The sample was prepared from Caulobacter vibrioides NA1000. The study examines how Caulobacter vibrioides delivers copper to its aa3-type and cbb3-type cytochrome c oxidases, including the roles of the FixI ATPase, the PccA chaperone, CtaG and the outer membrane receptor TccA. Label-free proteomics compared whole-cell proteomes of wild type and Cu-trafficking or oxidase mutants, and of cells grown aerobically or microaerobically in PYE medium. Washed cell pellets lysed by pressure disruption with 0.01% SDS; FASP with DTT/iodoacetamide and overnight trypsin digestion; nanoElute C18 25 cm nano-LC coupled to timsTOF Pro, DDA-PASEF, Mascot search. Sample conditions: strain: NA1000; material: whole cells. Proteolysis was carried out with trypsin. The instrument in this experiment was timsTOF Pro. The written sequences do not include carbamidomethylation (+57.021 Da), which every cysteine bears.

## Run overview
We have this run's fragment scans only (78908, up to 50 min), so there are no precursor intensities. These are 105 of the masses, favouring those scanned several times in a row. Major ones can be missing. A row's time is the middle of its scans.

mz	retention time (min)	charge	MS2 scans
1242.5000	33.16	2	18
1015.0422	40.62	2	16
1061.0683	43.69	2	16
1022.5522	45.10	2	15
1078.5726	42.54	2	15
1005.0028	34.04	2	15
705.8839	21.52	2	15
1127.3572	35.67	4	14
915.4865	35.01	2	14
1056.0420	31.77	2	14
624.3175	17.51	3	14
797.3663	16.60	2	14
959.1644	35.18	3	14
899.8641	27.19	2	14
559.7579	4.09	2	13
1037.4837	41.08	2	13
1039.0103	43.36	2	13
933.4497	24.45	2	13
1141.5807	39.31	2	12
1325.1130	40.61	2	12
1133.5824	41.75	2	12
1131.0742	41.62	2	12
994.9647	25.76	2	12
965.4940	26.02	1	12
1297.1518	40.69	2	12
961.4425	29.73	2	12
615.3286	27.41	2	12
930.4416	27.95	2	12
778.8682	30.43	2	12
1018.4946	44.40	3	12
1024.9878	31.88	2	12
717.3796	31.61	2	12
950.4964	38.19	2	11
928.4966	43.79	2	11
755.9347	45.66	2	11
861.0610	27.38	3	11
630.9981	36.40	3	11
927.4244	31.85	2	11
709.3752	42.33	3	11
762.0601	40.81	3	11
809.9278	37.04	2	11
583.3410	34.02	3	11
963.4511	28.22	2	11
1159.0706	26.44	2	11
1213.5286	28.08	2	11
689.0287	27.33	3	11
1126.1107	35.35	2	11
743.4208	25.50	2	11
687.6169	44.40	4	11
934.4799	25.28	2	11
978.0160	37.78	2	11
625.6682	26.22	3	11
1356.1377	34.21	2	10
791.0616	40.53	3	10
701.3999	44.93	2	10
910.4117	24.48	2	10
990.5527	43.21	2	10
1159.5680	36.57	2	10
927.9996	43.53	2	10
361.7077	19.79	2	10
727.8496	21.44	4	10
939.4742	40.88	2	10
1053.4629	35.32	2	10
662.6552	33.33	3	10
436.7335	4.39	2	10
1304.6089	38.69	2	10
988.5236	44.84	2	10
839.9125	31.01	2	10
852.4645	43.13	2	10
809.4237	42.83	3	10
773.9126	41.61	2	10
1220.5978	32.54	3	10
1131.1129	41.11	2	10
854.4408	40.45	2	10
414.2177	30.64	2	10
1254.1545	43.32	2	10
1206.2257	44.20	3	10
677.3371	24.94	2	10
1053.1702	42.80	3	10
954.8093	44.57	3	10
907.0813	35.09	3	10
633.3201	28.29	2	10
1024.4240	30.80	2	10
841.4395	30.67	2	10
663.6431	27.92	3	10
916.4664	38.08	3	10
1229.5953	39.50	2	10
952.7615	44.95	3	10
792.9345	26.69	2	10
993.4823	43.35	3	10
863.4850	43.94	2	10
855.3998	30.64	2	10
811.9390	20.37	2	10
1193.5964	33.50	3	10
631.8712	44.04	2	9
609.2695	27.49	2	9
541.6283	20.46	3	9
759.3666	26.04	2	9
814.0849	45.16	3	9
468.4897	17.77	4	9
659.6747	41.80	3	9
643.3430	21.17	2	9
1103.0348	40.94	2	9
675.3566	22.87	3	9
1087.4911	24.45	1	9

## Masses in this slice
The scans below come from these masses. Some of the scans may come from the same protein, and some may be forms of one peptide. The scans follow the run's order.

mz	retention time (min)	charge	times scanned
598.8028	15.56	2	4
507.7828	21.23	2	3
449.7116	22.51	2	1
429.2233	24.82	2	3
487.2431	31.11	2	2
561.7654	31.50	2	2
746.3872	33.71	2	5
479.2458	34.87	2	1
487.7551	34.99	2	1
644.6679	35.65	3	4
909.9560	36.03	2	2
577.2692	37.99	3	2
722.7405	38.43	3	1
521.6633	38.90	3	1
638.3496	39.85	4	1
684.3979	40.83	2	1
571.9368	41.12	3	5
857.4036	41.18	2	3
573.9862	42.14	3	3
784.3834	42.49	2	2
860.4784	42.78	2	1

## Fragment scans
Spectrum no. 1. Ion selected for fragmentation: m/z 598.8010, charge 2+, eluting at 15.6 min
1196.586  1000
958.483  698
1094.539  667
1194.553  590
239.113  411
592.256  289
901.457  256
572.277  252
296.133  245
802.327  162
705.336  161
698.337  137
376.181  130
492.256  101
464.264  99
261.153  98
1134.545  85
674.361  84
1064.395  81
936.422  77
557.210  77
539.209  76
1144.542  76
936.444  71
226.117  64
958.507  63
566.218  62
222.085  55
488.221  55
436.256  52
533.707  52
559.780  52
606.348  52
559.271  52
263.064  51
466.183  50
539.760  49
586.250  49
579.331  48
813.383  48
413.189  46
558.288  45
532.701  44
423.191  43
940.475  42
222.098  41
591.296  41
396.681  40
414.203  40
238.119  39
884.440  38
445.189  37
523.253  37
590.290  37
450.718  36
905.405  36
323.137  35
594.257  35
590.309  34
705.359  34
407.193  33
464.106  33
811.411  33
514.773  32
Peak assignments: 239.113 -> b2+ | 261.153 -> y2+ | 296.133 -> b3+ | 376.181 -> y3+ | 445.189 -> internal-LSED | 464.264 -> a5+ | 492.256 -> b5+ | 539.760 -> y10-NH3++ | 590.290 -> precursor-NH3++ | 592.256 -> y5+ | 674.361 -> b7-H2O+ | 705.336 -> y6+ | 884.440 -> y8-NH3+ | 901.457 -> y8+ | 936.444 -> b9+ | 940.475 -> y9-H2O+ | 958.483 -> y9+ | 1196.586 -> precursor+
Leading candidate: THGPVLSEDNK 99%
From: NADH-quinone oxidoreductase subunit D (nuoD, Q9A6X4)

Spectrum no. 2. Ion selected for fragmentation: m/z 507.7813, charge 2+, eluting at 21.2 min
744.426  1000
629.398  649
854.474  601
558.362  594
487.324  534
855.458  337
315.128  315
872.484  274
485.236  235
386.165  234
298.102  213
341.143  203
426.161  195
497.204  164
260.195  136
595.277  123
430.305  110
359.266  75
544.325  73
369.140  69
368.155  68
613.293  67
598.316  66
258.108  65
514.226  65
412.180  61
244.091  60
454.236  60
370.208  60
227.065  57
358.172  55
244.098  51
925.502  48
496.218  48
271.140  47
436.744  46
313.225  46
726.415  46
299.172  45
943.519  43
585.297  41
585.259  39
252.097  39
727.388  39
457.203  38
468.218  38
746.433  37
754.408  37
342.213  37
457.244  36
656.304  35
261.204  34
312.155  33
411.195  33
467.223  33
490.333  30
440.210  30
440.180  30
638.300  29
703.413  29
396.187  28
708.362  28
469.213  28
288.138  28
Peak assignments: 244.091 -> internal-QD | 258.108 -> internal-DAA | 260.195 -> y2+ | 271.140 -> b3+ | 299.172 -> internal-AGAV | 315.128 -> internal-AQD | 358.172 -> a4+ | 359.266 -> y3+ | 368.155 -> b4-H2O+ | 369.140 -> b4-NH3+ | 386.165 -> b4+ | 430.305 -> y4+ | 436.744 -> y9++ | 440.180 -> b5-NH3+ | 457.203 -> b5+ | 487.324 -> y5+ | 558.362 -> y6+ | 585.259 -> b7+ | 629.398 -> y7+ | 638.300 -> b8-H2O+ | 656.304 -> b8+ | 726.415 -> y8-H2O+ | 727.388 -> y8-NH3+ | 744.426 -> y8+ | 854.474 -> y9-H2O+ | 855.458 -> y9-NH3+ | 872.484 -> y9+ | 925.502 -> y10-H2O+ | 943.519 -> y10+
Leading candidate: AAQDAAGAVIK 99%
From: SCO1/SenC family protein (CCNA_03618, A0A0H3CC20)

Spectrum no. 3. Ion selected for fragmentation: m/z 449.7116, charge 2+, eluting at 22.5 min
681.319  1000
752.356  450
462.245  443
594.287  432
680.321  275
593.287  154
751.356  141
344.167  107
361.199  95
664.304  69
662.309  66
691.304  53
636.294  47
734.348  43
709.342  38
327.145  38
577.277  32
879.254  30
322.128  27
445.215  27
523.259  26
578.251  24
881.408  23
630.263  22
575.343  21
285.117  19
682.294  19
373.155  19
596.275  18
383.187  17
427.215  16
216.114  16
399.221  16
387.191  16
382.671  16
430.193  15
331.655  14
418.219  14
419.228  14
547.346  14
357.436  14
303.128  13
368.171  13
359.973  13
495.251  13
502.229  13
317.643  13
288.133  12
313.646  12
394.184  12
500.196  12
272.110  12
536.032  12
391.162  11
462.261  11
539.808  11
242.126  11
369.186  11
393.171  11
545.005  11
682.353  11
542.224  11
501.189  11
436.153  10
Peak assignments: none
Leading candidate: no reliable match
Part of the spectrum fits: GSASMTWR, charge 2, m/z 448.21; its peaks: 303.128 -> b4+ | 361.199 -> y2+ | 462.245 -> y3+ | 593.287 -> y4+ | 680.321 -> y5+ | 751.356 -> y6+

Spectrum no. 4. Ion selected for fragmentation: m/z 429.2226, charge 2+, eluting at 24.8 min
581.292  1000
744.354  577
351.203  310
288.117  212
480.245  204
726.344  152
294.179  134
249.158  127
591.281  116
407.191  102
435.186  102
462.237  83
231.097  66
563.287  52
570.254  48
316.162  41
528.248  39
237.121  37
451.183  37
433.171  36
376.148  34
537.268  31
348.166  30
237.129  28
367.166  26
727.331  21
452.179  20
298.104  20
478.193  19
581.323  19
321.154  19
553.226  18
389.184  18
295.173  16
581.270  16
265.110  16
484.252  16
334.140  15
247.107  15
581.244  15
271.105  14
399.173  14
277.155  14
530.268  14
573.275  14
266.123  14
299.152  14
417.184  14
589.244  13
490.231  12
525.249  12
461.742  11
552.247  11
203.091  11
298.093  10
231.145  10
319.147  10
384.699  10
Peak assignments: 231.097 -> internal-TE | 249.158 -> a2+ | 277.155 -> b2+ | 288.117 -> internal-TEG | 294.179 -> y2+ | 334.140 -> internal-EGF | 351.203 -> y3+ | 435.186 -> internal-TEGF | 451.183 -> internal-YTEG | 462.237 -> y4-H2O+ | 480.245 -> y4+ | 563.287 -> y5-H2O+ | 581.292 -> y5+ | 726.344 -> y6-H2O+ | 727.331 -> y6-NH3+ | 744.354 -> y6+
Leading candidate: LYTEGFK 99%
From: NADH-quinone oxidoreductase subunit D (nuoD, Q9A6X4)

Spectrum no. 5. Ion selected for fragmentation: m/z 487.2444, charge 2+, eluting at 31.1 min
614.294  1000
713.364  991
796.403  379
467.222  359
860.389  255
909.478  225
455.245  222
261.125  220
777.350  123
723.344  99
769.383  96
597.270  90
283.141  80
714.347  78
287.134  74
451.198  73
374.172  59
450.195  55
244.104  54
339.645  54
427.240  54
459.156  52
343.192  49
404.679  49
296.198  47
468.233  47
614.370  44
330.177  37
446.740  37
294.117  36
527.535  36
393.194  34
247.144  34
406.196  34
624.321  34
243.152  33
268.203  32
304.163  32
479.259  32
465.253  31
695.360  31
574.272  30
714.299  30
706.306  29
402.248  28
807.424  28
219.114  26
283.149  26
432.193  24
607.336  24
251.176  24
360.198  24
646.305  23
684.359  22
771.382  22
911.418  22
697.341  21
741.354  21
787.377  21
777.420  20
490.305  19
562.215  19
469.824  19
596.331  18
Peak assignments: 247.144 -> internal-VF | 261.125 -> b2+ | 287.134 -> y2-NH3+ | 296.198 -> b3-CH4SO+ | 304.163 -> y2+ | 360.198 -> b3+ | 450.195 -> y3-NH3+ | 455.245 -> precursor-CH4SO++ | 467.222 -> y3+ | 597.270 -> y4-NH3+ | 614.294 -> y4+ | 695.360 -> y5-H2O+ | 713.364 -> y5+ | 796.403 -> y6-CH4SO+ | 860.389 -> y6+
Leading candidate: LM[+15.9949]VFYER 99%
From: NADH-quinone oxidoreductase subunit D (nuoD, Q9A6X4)

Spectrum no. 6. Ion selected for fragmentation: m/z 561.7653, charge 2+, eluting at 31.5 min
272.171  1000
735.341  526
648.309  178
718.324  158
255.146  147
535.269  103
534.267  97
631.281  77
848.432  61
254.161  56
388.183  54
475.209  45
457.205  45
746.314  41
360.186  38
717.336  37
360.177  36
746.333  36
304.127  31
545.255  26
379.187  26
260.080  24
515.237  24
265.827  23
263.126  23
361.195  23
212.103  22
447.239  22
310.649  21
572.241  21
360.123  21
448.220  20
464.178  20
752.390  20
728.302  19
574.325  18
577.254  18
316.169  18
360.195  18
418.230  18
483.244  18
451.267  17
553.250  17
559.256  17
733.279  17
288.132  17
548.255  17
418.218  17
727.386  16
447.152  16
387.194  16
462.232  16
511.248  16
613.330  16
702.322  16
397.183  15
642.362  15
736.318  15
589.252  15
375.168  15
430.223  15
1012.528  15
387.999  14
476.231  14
Peak assignments: 254.161 -> y2-H2O+ | 255.146 -> y2-NH3+ | 272.171 -> y2+ | 360.195 -> a3+ | 387.194 -> y3+ | 388.183 -> b3+ | 457.205 -> b4-H2O+ | 462.232 -> internal-LSNF | 464.178 -> internal-SNFD | 534.267 -> y4+ | 553.250 -> precursor-NH3++ | 572.241 -> b5-NH3+ | 589.252 -> b5+ | 631.281 -> y5-NH3+ | 648.309 -> y5+ | 717.336 -> y6-H2O+ | 718.324 -> b6-H2O+ | 735.341 -> y6+ | 736.318 -> b6+ | 848.432 -> y7+
Leading candidate: [-18.0106]-EYLSNFDPR 75%
From: SCO1/SenC family protein (CCNA_03618, A0A0H3CC20), if the peptide is right

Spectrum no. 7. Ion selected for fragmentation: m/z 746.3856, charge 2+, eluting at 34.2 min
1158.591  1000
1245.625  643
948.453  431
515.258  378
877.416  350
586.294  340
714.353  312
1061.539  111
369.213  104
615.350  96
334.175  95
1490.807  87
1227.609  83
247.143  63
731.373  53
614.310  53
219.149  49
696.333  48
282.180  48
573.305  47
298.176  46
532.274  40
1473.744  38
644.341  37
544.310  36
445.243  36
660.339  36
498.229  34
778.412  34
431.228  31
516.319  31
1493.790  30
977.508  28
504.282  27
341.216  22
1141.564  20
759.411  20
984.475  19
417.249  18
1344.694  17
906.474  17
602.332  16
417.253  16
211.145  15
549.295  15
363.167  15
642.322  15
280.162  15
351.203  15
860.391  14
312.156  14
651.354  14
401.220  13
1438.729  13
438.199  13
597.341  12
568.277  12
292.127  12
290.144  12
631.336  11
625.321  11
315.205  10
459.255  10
Peak assignments: 211.145 -> internal-PI | 219.149 -> a2+ | 247.143 -> b2+ | 282.180 -> internal-PIA | 290.144 -> y2+ | 292.127 -> internal-YQ | 298.176 -> internal-SPI | 334.175 -> b3+ | 363.167 -> internal-AYQ | 369.213 -> internal-SPIA | 431.228 -> b4+ | 445.243 -> internal-PIAY | 498.229 -> y4-NH3+ | 515.258 -> y4+ | 516.319 -> a5+ | 544.310 -> b5+ | 568.277 -> y5-H2O+ | 573.305 -> internal-PIAYQ | 586.294 -> y5+ | 597.341 -> b6-H2O+ | 614.310 -> y11-H2O++ | 615.350 -> b6+ | 644.341 -> internal-PIAYQA | 714.353 -> y6+ | 778.412 -> b7+ | 860.391 -> y7-NH3+ | 877.416 -> y7+ | 906.474 -> b8+ | 948.453 -> y8+ | 977.508 -> b9+ | 1061.539 -> y9+ | 1141.564 -> y10-NH3+ | 1158.591 -> y10+ | 1227.609 -> y11-H2O+ | 1245.625 -> y11+ | 1344.694 -> y12+
Leading candidate: FVSPIAYQAPQDR 99%
From: SCO1/SenC family protein (CCNA_03618, A0A0H3CC20)

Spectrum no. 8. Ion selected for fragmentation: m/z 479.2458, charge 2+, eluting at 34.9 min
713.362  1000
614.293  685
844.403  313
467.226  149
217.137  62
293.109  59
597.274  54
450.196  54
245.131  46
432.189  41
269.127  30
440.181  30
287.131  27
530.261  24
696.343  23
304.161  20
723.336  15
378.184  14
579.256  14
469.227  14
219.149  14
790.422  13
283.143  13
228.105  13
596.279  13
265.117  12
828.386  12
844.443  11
Relative to scan 5, this peptide measures about 16.00 Da lighter. Recurring here: that scan's y2+, y3+, y4+ and y5+. Moved by the same mass: scan 5's b2+ to 245.131, y6+ to 844.403.
Peak assignments: 217.137 -> a2+ | 245.131 -> b2+ | 304.161 -> y2+ | 378.184 -> internal-MVF | 440.181 -> internal-FYE | 450.196 -> y3-NH3+ | 467.226 -> y3+ | 596.279 -> y4-H2O+ | 614.293 -> y4+ | 713.362 -> y5+ | 844.403 -> y6+
Leading candidate: LMVFYER 99%
From: NADH-quinone oxidoreductase subunit D (nuoD, Q9A6X4)

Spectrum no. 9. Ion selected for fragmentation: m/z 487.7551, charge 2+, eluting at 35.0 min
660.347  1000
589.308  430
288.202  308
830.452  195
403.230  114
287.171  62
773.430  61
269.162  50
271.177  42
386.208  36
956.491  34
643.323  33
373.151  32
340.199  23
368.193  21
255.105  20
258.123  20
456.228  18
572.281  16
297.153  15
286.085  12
Peak assignments: 258.123 -> internal-AW | 271.177 -> y2-NH3+ | 288.202 -> y2+ | 297.153 -> b4-H2O+ | 368.193 -> b5-H2O+ | 373.151 -> internal-AWD | 403.230 -> y3+ | 572.281 -> b6+ | 589.308 -> y4+ | 643.323 -> y5-NH3+ | 660.347 -> y5+ | 773.430 -> y6+ | 830.452 -> y7+
Leading candidate: GSGIAWDLR 99%
From: NADH-quinone oxidoreductase subunit D (nuoD, Q9A6X4)

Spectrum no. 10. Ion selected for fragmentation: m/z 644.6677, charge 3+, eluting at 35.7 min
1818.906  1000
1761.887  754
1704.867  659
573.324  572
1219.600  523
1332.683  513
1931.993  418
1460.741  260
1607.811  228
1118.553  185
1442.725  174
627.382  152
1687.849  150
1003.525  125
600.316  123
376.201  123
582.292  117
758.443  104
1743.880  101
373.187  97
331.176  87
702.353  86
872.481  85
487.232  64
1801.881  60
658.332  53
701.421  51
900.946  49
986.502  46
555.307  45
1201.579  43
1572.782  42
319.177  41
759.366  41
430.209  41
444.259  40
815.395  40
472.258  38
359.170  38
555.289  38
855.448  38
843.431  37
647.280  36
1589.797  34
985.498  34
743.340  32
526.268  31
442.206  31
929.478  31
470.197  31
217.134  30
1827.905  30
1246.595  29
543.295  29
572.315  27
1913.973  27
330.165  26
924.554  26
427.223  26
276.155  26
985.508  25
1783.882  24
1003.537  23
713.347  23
Peak assignments: 276.155 -> y2+ | 330.165 -> internal-LTD | 359.170 -> internal-GGPF | 373.187 -> internal-PFQ | 427.223 -> internal-PVTE | 430.209 -> internal-GPFQ | 444.259 -> a5+ | 472.258 -> b5+ | 573.324 -> y5+ | 600.316 -> b6+ | 658.332 -> y12-NH3++ | 701.421 -> y6+ | 758.443 -> y7+ | 872.481 -> y8+ | 900.946 -> y17-H2O++ | 929.478 -> b9+ | 985.508 -> y9-H2O+ | 986.502 -> y9-NH3+ | 1003.525 -> y9+ | 1118.553 -> y10+ | 1201.579 -> y11-H2O+ | 1219.600 -> y11+ | 1332.683 -> y12+ | 1442.725 -> y13-H2O+ | 1460.741 -> y13+ | 1589.797 -> y14-H2O+ | 1607.811 -> y14+ | 1687.849 -> y15-NH3+ | 1704.867 -> y15+ | 1743.880 -> y16-H2O+ | 1761.887 -> y16+ | 1801.881 -> y17-NH3+ | 1818.906 -> y17+ | 1931.993 -> precursor+
Leading candidate: IGGPFQLTDMNGKPVTEK 99%
From: SCO1/SenC family protein (CCNA_03618, A0A0H3CC20)

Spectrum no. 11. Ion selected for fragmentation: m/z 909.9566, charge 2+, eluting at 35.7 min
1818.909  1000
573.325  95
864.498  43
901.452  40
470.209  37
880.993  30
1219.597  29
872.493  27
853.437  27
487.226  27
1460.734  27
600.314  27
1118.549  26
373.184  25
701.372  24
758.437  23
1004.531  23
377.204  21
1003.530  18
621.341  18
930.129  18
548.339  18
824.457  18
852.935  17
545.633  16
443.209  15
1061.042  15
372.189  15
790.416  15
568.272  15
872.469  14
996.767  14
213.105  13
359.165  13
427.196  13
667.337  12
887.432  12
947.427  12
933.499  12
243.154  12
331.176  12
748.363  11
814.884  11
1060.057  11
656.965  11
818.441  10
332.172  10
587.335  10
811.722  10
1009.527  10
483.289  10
Compared with scan 10, this peptide measures about 113.08 Da lighter. Shared peaks include scan 10's y5+, y7+, y8+, y9+, y10+, y11+ and y13+. Shifted by that mass: scan 10's b5+ to 359.165 (b4+ here), b6+ to 487.226 (b5+ here).
Peak assignments: 331.176 -> a4+ | 359.165 -> b4+ | 373.184 -> internal-PFQ | 377.204 -> y3+ | 470.209 -> b5-NH3+ | 487.226 -> b5+ | 573.325 -> y5+ | 600.314 -> b6+ | 701.372 -> b7+ | 758.437 -> y7+ | 852.935 -> y15++ | 853.437 -> y15++ 13C | 872.493 -> y8+ | 901.452 -> precursor-NH3++ | 947.427 -> b9+ | 1003.530 -> y9+ | 1004.531 -> y9+ 13C | 1118.549 -> y10+ | 1219.597 -> y11+ | 1460.734 -> y13+ | 1818.909 -> precursor+
Leading candidate: GGPFQLTDMNGKPVTEK 99%
From: SCO1/SenC family protein (CCNA_03618, A0A0H3CC20)

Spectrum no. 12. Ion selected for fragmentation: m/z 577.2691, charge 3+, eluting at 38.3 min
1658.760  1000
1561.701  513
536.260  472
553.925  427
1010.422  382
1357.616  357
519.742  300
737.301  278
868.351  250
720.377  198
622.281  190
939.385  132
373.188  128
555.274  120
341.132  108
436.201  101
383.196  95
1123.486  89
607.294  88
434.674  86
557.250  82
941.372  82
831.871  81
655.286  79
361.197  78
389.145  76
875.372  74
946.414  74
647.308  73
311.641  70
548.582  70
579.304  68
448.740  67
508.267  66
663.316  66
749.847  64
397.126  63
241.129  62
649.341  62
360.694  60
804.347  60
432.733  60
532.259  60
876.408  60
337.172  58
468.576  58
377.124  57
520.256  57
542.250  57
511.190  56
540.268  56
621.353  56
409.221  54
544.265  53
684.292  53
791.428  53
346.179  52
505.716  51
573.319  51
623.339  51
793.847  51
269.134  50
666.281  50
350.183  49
Peak assignments: 311.641 -> y4++ | 360.694 -> b7++ | 373.188 -> b4+ | 434.674 -> y6++ | 436.201 -> y3+ | 505.716 -> y8++ | 536.260 -> internal-PGFPH | 579.304 -> a6+ | 607.294 -> b6+ | 622.281 -> y4+ | 720.377 -> b7+ | 737.301 -> y5+ | 791.428 -> b8+ | 804.347 -> y6-CH4SO+ | 868.351 -> y6+ | 939.385 -> y7+ | 1010.422 -> y8+ | 1123.486 -> y9+ | 1357.616 -> y11+ | 1561.701 -> y13+ | 1658.760 -> y14+
Leading candidate: APGFPHLAAMDWM[+15.9949]NR 99%
From: NADH-quinone oxidoreductase subunit D (nuoD, Q9A6X4)

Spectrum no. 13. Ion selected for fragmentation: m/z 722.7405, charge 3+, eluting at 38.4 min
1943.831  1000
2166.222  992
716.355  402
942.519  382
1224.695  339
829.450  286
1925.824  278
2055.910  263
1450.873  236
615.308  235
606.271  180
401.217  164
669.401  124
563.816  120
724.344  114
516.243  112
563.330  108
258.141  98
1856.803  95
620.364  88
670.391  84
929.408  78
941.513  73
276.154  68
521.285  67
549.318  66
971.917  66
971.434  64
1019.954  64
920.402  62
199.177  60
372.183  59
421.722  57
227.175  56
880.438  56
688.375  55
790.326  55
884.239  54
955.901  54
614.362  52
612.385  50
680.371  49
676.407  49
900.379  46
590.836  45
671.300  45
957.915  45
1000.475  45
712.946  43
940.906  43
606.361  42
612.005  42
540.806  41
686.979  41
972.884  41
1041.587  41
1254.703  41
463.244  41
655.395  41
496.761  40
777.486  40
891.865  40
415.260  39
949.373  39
Peak assignments: 401.217 -> y3+ | 516.243 -> y4+ | 615.308 -> y5+ | 669.401 -> b13++ | 716.355 -> y6+ | 829.450 -> y7+ | 942.519 -> y8+ | 1041.587 -> y9+ | 1224.695 -> b12+ | 1254.703 -> y11+ | 1450.873 -> b14+ | 2166.222 -> precursor+
Leading candidate: ALGKDADKLNVVLITVDPER 90%
From: SCO1/SenC family protein (CCNA_03618, A0A0H3CC20)

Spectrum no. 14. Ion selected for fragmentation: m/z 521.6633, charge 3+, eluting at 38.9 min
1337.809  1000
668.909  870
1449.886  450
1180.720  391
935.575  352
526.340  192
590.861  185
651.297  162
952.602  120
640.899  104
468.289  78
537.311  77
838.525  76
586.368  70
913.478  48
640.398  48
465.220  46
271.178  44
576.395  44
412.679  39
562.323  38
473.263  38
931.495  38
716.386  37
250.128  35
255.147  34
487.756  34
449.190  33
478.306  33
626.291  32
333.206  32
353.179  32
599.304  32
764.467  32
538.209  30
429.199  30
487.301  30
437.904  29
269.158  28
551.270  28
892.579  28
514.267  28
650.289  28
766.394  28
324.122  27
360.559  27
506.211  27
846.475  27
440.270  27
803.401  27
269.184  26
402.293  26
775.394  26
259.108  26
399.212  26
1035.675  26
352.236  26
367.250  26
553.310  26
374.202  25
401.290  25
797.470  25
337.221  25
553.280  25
Peak assignments: 271.178 -> y2-NH3+ | 401.290 -> y3+ | 468.289 -> y8-NH3++ | 526.340 -> y9++ | 586.368 -> y5+ | 590.861 -> y10++ | 640.398 -> y11++ | 668.909 -> y12++ | 838.525 -> y7-NH3+ | 935.575 -> y8-NH3+ | 952.602 -> y8+ | 1180.720 -> y10+ | 1449.886 -> y13+
Leading candidate: LLGVEVPIRGQIIR 99%
From: NADH-quinone oxidoreductase subunit D (nuoD, Q9A6X4)

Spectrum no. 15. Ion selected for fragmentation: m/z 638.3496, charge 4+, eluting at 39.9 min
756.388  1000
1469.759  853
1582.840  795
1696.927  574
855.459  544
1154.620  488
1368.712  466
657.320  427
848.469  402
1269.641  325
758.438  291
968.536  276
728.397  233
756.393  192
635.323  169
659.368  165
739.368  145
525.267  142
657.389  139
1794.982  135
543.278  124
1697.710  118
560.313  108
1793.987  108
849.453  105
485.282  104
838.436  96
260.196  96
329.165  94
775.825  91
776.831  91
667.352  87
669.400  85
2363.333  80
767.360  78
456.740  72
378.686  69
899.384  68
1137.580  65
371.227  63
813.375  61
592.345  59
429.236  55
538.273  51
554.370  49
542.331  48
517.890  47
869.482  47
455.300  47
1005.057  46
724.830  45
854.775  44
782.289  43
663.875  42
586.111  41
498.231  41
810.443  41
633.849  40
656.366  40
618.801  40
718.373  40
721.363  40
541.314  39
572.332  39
Peak assignments: 260.196 -> y2+ | 329.165 -> b6++ | 371.227 -> y3-NH3+ | 429.236 -> internal-ITVD | 455.300 -> internal-KLNV | 498.231 -> internal-DPER | 525.267 -> b5-H2O+ | 541.314 -> b10++ | 543.278 -> b5+ | 633.849 -> precursor-H2O++++ | 635.323 -> y11++ | 657.320 -> b6+ | 657.389 -> y6+ | 728.397 -> a7+ | 739.368 -> b7-NH3+ | 756.388 -> b7+ | 838.436 -> b8-NH3+ | 848.469 -> y15++ | 855.459 -> b8+ | 968.536 -> b9+ | 1137.580 -> y10-NH3+ | 1154.620 -> y10+ | 1269.641 -> y11+ | 1368.712 -> y12+ | 1469.759 -> y13+ | 1582.840 -> y14+ | 1794.982 -> y16+
Leading candidate: DADKLNVVLITVDPERDTPAQLK 98%
From: SCO1/SenC family protein (CCNA_03618, A0A0H3CC20)

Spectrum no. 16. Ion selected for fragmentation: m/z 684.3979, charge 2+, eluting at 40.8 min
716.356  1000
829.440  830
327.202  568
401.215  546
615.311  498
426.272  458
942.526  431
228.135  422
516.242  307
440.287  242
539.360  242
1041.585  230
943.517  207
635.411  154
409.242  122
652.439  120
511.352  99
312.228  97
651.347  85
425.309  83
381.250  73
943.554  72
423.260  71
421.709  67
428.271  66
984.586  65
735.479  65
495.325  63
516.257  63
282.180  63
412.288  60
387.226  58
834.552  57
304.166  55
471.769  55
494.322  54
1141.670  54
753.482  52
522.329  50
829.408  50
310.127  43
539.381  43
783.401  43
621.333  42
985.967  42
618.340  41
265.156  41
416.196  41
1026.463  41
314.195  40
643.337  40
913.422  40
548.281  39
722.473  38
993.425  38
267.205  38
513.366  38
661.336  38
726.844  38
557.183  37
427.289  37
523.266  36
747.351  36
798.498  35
Compared with scan 13, this peptide measures about 798.42 Da lighter. Shared peaks include scan 13's y3+, y4+, y5+, y6+, y7+, y8+ and y9+. Shifted by that mass: that scan's b12+ to 426.272 (b4+ here), b14+ to 652.439 (b6+ here).
Peak assignments: 228.135 -> b2+ | 304.166 -> y2+ | 312.228 -> internal-VVL | 327.202 -> b3+ | 401.215 -> y3+ | 409.242 -> b4-NH3+ | 426.272 -> b4+ | 427.289 -> internal-VLIT | 471.769 -> y8++ | 516.242 -> y4+ | 522.329 -> b5-NH3+ | 539.360 -> b5+ | 615.311 -> y5+ | 635.411 -> b6-NH3+ | 652.439 -> b6+ | 716.356 -> y6+ | 735.479 -> b7-H2O+ | 753.482 -> b7+ | 829.440 -> y7+ | 834.552 -> b8-H2O+ | 942.526 -> y8+ | 1041.585 -> y9+
Leading candidate: LNVVLITVDPER 99%
From: SCO1/SenC family protein (CCNA_03618, A0A0H3CC20)

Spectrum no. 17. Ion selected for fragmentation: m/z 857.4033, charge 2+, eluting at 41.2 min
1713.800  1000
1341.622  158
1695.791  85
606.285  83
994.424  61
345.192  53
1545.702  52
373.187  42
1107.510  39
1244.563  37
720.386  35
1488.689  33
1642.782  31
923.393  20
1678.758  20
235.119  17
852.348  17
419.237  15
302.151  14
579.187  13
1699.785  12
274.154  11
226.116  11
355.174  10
Against scan 12, this peptide measures about 15.99 Da lighter. Shared peaks include scan 12's b4+ and b7+. Shifted by that mass: that scan's y4+ to 606.285, y6+ to 852.348, y7+ to 923.393, y8+ to 994.424, y9+ to 1107.510.
Peak assignments: 226.116 -> b3+ | 302.151 -> internal-PGF | 345.192 -> a4+ | 355.174 -> b4-H2O+ | 373.187 -> b4+ | 419.237 -> internal-PHLA | 606.285 -> y4+ | 720.386 -> b7+ | 852.348 -> y6+ | 923.393 -> y7+ | 994.424 -> y8+ | 1107.510 -> y9+ | 1244.563 -> y10+ | 1341.622 -> y11+ | 1488.689 -> y12+ | 1545.702 -> y13+ | 1642.782 -> y14+ | 1713.800 -> precursor+
Leading candidate: APGFPHLAAMDWMNR 99%
From: NADH-quinone oxidoreductase subunit D (nuoD, Q9A6X4)

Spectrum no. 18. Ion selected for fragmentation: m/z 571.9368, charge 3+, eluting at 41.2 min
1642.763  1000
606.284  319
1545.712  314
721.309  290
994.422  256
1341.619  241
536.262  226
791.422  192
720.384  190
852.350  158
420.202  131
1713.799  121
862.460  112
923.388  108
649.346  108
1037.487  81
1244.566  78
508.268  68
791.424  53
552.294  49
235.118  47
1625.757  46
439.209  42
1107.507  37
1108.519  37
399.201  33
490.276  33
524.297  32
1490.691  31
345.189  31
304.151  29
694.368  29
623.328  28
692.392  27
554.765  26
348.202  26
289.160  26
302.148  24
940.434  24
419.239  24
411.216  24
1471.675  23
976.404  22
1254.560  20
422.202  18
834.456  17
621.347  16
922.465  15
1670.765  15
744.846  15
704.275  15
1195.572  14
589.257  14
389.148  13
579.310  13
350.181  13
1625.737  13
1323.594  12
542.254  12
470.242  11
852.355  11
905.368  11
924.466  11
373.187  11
Same neutral mass as scan 17, at another charge and at about the same time. The peaks in common include scan 17's y6+, y7+, y8+, y9+, y10+, y11+, y13+ and y14+.
Peak assignments: 235.118 -> internal-PH | 289.160 -> y2+ | 302.148 -> internal-PGF | 304.151 -> b6++ | 345.189 -> a4+ | 348.202 -> internal-PHL | 373.187 -> b4+ | 389.148 -> internal-AAMD | 399.201 -> internal-PGFP | 419.239 -> internal-PHLA | 420.202 -> y3+ | 439.209 -> internal-GFPH | 470.242 -> b5+ | 490.276 -> internal-PHLAA | 536.262 -> internal-PGFPH | 554.765 -> b11++ | 589.257 -> y4-NH3+ | 606.284 -> y4+ | 649.346 -> internal-PGFPHL | 692.392 -> a7+ | 704.275 -> y5-NH3+ | 720.384 -> b7+ | 721.309 -> y5+ | 744.846 -> y12++ | 791.422 -> b8+ | 834.456 -> a9+ | 852.350 -> y6+ | 862.460 -> b9+ | 905.368 -> y7-H2O+ | 923.388 -> y7+ | 976.404 -> y8-H2O+ | 994.422 -> y8+ | 1107.507 -> y9+ | 1108.519 -> b11+ | 1244.566 -> y10+ | 1341.619 -> y11+ | 1471.675 -> y12-NH3+ | 1545.712 -> y13+ | 1625.737 -> y14-NH3+ | 1642.763 -> y14+ | 1713.799 -> precursor+
Leading candidate: APGFPHLAAMDWMNR 99%
From: NADH-quinone oxidoreductase subunit D (nuoD, Q9A6X4)

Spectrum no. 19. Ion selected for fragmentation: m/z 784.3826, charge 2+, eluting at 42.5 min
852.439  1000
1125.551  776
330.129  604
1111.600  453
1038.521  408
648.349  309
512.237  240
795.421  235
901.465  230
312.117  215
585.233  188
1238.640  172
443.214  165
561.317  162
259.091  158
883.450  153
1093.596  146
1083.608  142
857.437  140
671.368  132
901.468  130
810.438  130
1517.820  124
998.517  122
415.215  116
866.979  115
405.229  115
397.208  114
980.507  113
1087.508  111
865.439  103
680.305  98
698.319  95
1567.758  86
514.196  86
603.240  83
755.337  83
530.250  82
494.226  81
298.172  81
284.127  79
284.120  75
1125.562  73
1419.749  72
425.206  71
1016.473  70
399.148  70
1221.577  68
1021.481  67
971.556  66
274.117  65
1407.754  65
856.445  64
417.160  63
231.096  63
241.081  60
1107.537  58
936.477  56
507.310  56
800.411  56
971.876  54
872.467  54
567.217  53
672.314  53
Peak assignments: 231.096 -> a2+ | 241.081 -> b2-H2O+ | 259.091 -> b2+ | 274.117 -> internal-SW | 312.117 -> b3-H2O+ | 330.129 -> b3+ | 405.229 -> y3+ | 415.215 -> a4+ | 425.206 -> b4-H2O+ | 443.214 -> b4+ | 512.237 -> b5-H2O+ | 530.250 -> b5+ | 561.317 -> y5+ | 648.349 -> y6+ | 698.319 -> b6-H2O+ | 755.337 -> b7-H2O+ | 795.421 -> y7+ | 852.439 -> y8+ | 1021.481 -> y9-NH3+ | 1038.521 -> y9+ | 1107.537 -> y10-H2O+ | 1125.551 -> y10+ | 1238.640 -> y11+ | 1567.758 -> precursor+
Leading candidate: EEAISWGFSGVMVR 99%
From: NADH-quinone oxidoreductase subunit D (nuoD, Q9A6X4)

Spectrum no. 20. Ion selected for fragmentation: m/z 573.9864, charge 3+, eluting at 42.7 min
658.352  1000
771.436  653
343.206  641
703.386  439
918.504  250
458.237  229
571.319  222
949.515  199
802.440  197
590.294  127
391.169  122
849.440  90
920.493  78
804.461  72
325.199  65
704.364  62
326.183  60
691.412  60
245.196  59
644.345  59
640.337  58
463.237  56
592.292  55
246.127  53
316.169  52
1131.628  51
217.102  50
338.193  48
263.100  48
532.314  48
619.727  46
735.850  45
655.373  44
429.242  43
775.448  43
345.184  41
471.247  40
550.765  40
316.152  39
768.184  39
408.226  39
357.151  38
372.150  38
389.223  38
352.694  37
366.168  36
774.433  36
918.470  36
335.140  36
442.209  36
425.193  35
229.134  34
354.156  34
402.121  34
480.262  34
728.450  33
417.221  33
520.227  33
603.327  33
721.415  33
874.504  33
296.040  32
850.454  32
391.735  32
Peak assignments: 316.152 -> internal-SID | 325.199 -> y3-H2O+ | 326.183 -> y3-NH3+ | 343.206 -> y3+ | 458.237 -> y4+ | 571.319 -> y5+ | 590.294 -> b5+ | 640.337 -> y6-H2O+ | 658.352 -> y6+ | 771.436 -> y7+ | 802.440 -> b7+ | 918.504 -> y8+ | 949.515 -> b8+ | 1131.628 -> b10-H2O+
Leading candidate: AKDFQIVFISIDPAR 99%
From: SCO1/SenC family protein (CCNA_00249, A0A0H3C446)

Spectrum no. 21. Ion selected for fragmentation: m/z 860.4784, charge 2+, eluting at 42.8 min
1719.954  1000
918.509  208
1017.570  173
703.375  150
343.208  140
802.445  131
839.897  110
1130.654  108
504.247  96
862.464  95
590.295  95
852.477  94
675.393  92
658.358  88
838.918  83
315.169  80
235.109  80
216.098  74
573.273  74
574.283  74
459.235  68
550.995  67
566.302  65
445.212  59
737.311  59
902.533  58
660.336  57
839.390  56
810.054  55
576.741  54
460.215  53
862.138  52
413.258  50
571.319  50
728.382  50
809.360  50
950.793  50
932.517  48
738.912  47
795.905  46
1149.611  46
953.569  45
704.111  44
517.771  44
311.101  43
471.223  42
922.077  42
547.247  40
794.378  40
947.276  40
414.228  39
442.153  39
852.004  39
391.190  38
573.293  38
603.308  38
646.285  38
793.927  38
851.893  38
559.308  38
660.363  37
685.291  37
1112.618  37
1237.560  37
The same neutral mass as scan 20, at another charge and at about the same time. The peaks in common include scan 20's b5+, b7+, y3+, y5+, y6+ and y8+.
Peak assignments: 315.169 -> b3+ | 343.208 -> y3+ | 445.212 -> b4-NH3+ | 504.247 -> internal-DFQI | 571.319 -> y5+ | 573.273 -> b5-NH3+ | 590.295 -> b5+ | 658.358 -> y6+ | 703.375 -> b6+ | 802.445 -> b7+ | 918.509 -> y8+ | 1017.570 -> y9+ | 1130.654 -> y10+
Leading candidate: AKDFQIVFISIDPAR 99%
From: SCO1/SenC family protein (CCNA_00249, A0A0H3C446)

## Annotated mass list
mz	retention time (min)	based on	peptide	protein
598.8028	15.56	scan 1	THGPVLSEDNK	nuoD
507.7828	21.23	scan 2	AAQDAAGAVIK	SCO1/SenC family protein (A0A0H3CC20)
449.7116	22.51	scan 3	unlabelled	-
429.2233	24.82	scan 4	LYTEGFK	nuoD
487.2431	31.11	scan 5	LM[+15.9949]VFYER	nuoD
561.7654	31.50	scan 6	[-18.0106]-EYLSNFDPR (uncertain)	SCO1/SenC family protein (A0A0H3CC20), if the peptide is right
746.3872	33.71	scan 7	FVSPIAYQAPQDR	SCO1/SenC family protein (A0A0H3CC20)
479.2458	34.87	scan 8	LMVFYER	nuoD
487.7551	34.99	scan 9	GSGIAWDLR	nuoD
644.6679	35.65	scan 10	IGGPFQLTDMNGKPVTEK	SCO1/SenC family protein (A0A0H3CC20)
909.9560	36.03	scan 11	GGPFQLTDMNGKPVTEK	SCO1/SenC family protein (A0A0H3CC20)
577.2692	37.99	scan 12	APGFPHLAAMDWM[+15.9949]NR	nuoD
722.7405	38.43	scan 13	ALGKDADKLNVVLITVDPER	SCO1/SenC family protein (A0A0H3CC20)
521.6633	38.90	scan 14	LLGVEVPIRGQIIR	nuoD
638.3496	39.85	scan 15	DADKLNVVLITVDPERDTPAQLK	SCO1/SenC family protein (A0A0H3CC20)
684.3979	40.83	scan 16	LNVVLITVDPER	SCO1/SenC family protein (A0A0H3CC20)
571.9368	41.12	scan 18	APGFPHLAAMDWMNR	nuoD
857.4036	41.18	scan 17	APGFPHLAAMDWMNR	nuoD
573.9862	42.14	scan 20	AKDFQIVFISIDPAR	SCO1/SenC family protein (A0A0H3C446)
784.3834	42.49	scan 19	EEAISWGFSGVMVR	nuoD
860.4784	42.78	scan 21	AKDFQIVFISIDPAR	SCO1/SenC family protein (A0A0H3C446)

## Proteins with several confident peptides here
- Scans 1, 4, 5, 8, 9, 12, 14, 17, 18 and 19: 7 peptides of NADH-quinone oxidoreductase subunit D (nuoD, Q9A6X4). These scans cover residues 91-104, 143-149, 214-236, 287-297, 319-325 and 361-375 of its 398 residues.
- Scans 2, 7, 10, 11, 13, 15 and 16: 7 peptides of SCO1/SenC family protein (CCNA_03618, A0A0H3CC20). These scans cover residues 23-51, 84-110 and 168-180 of its 190 residues. Scan 6 may belong here too.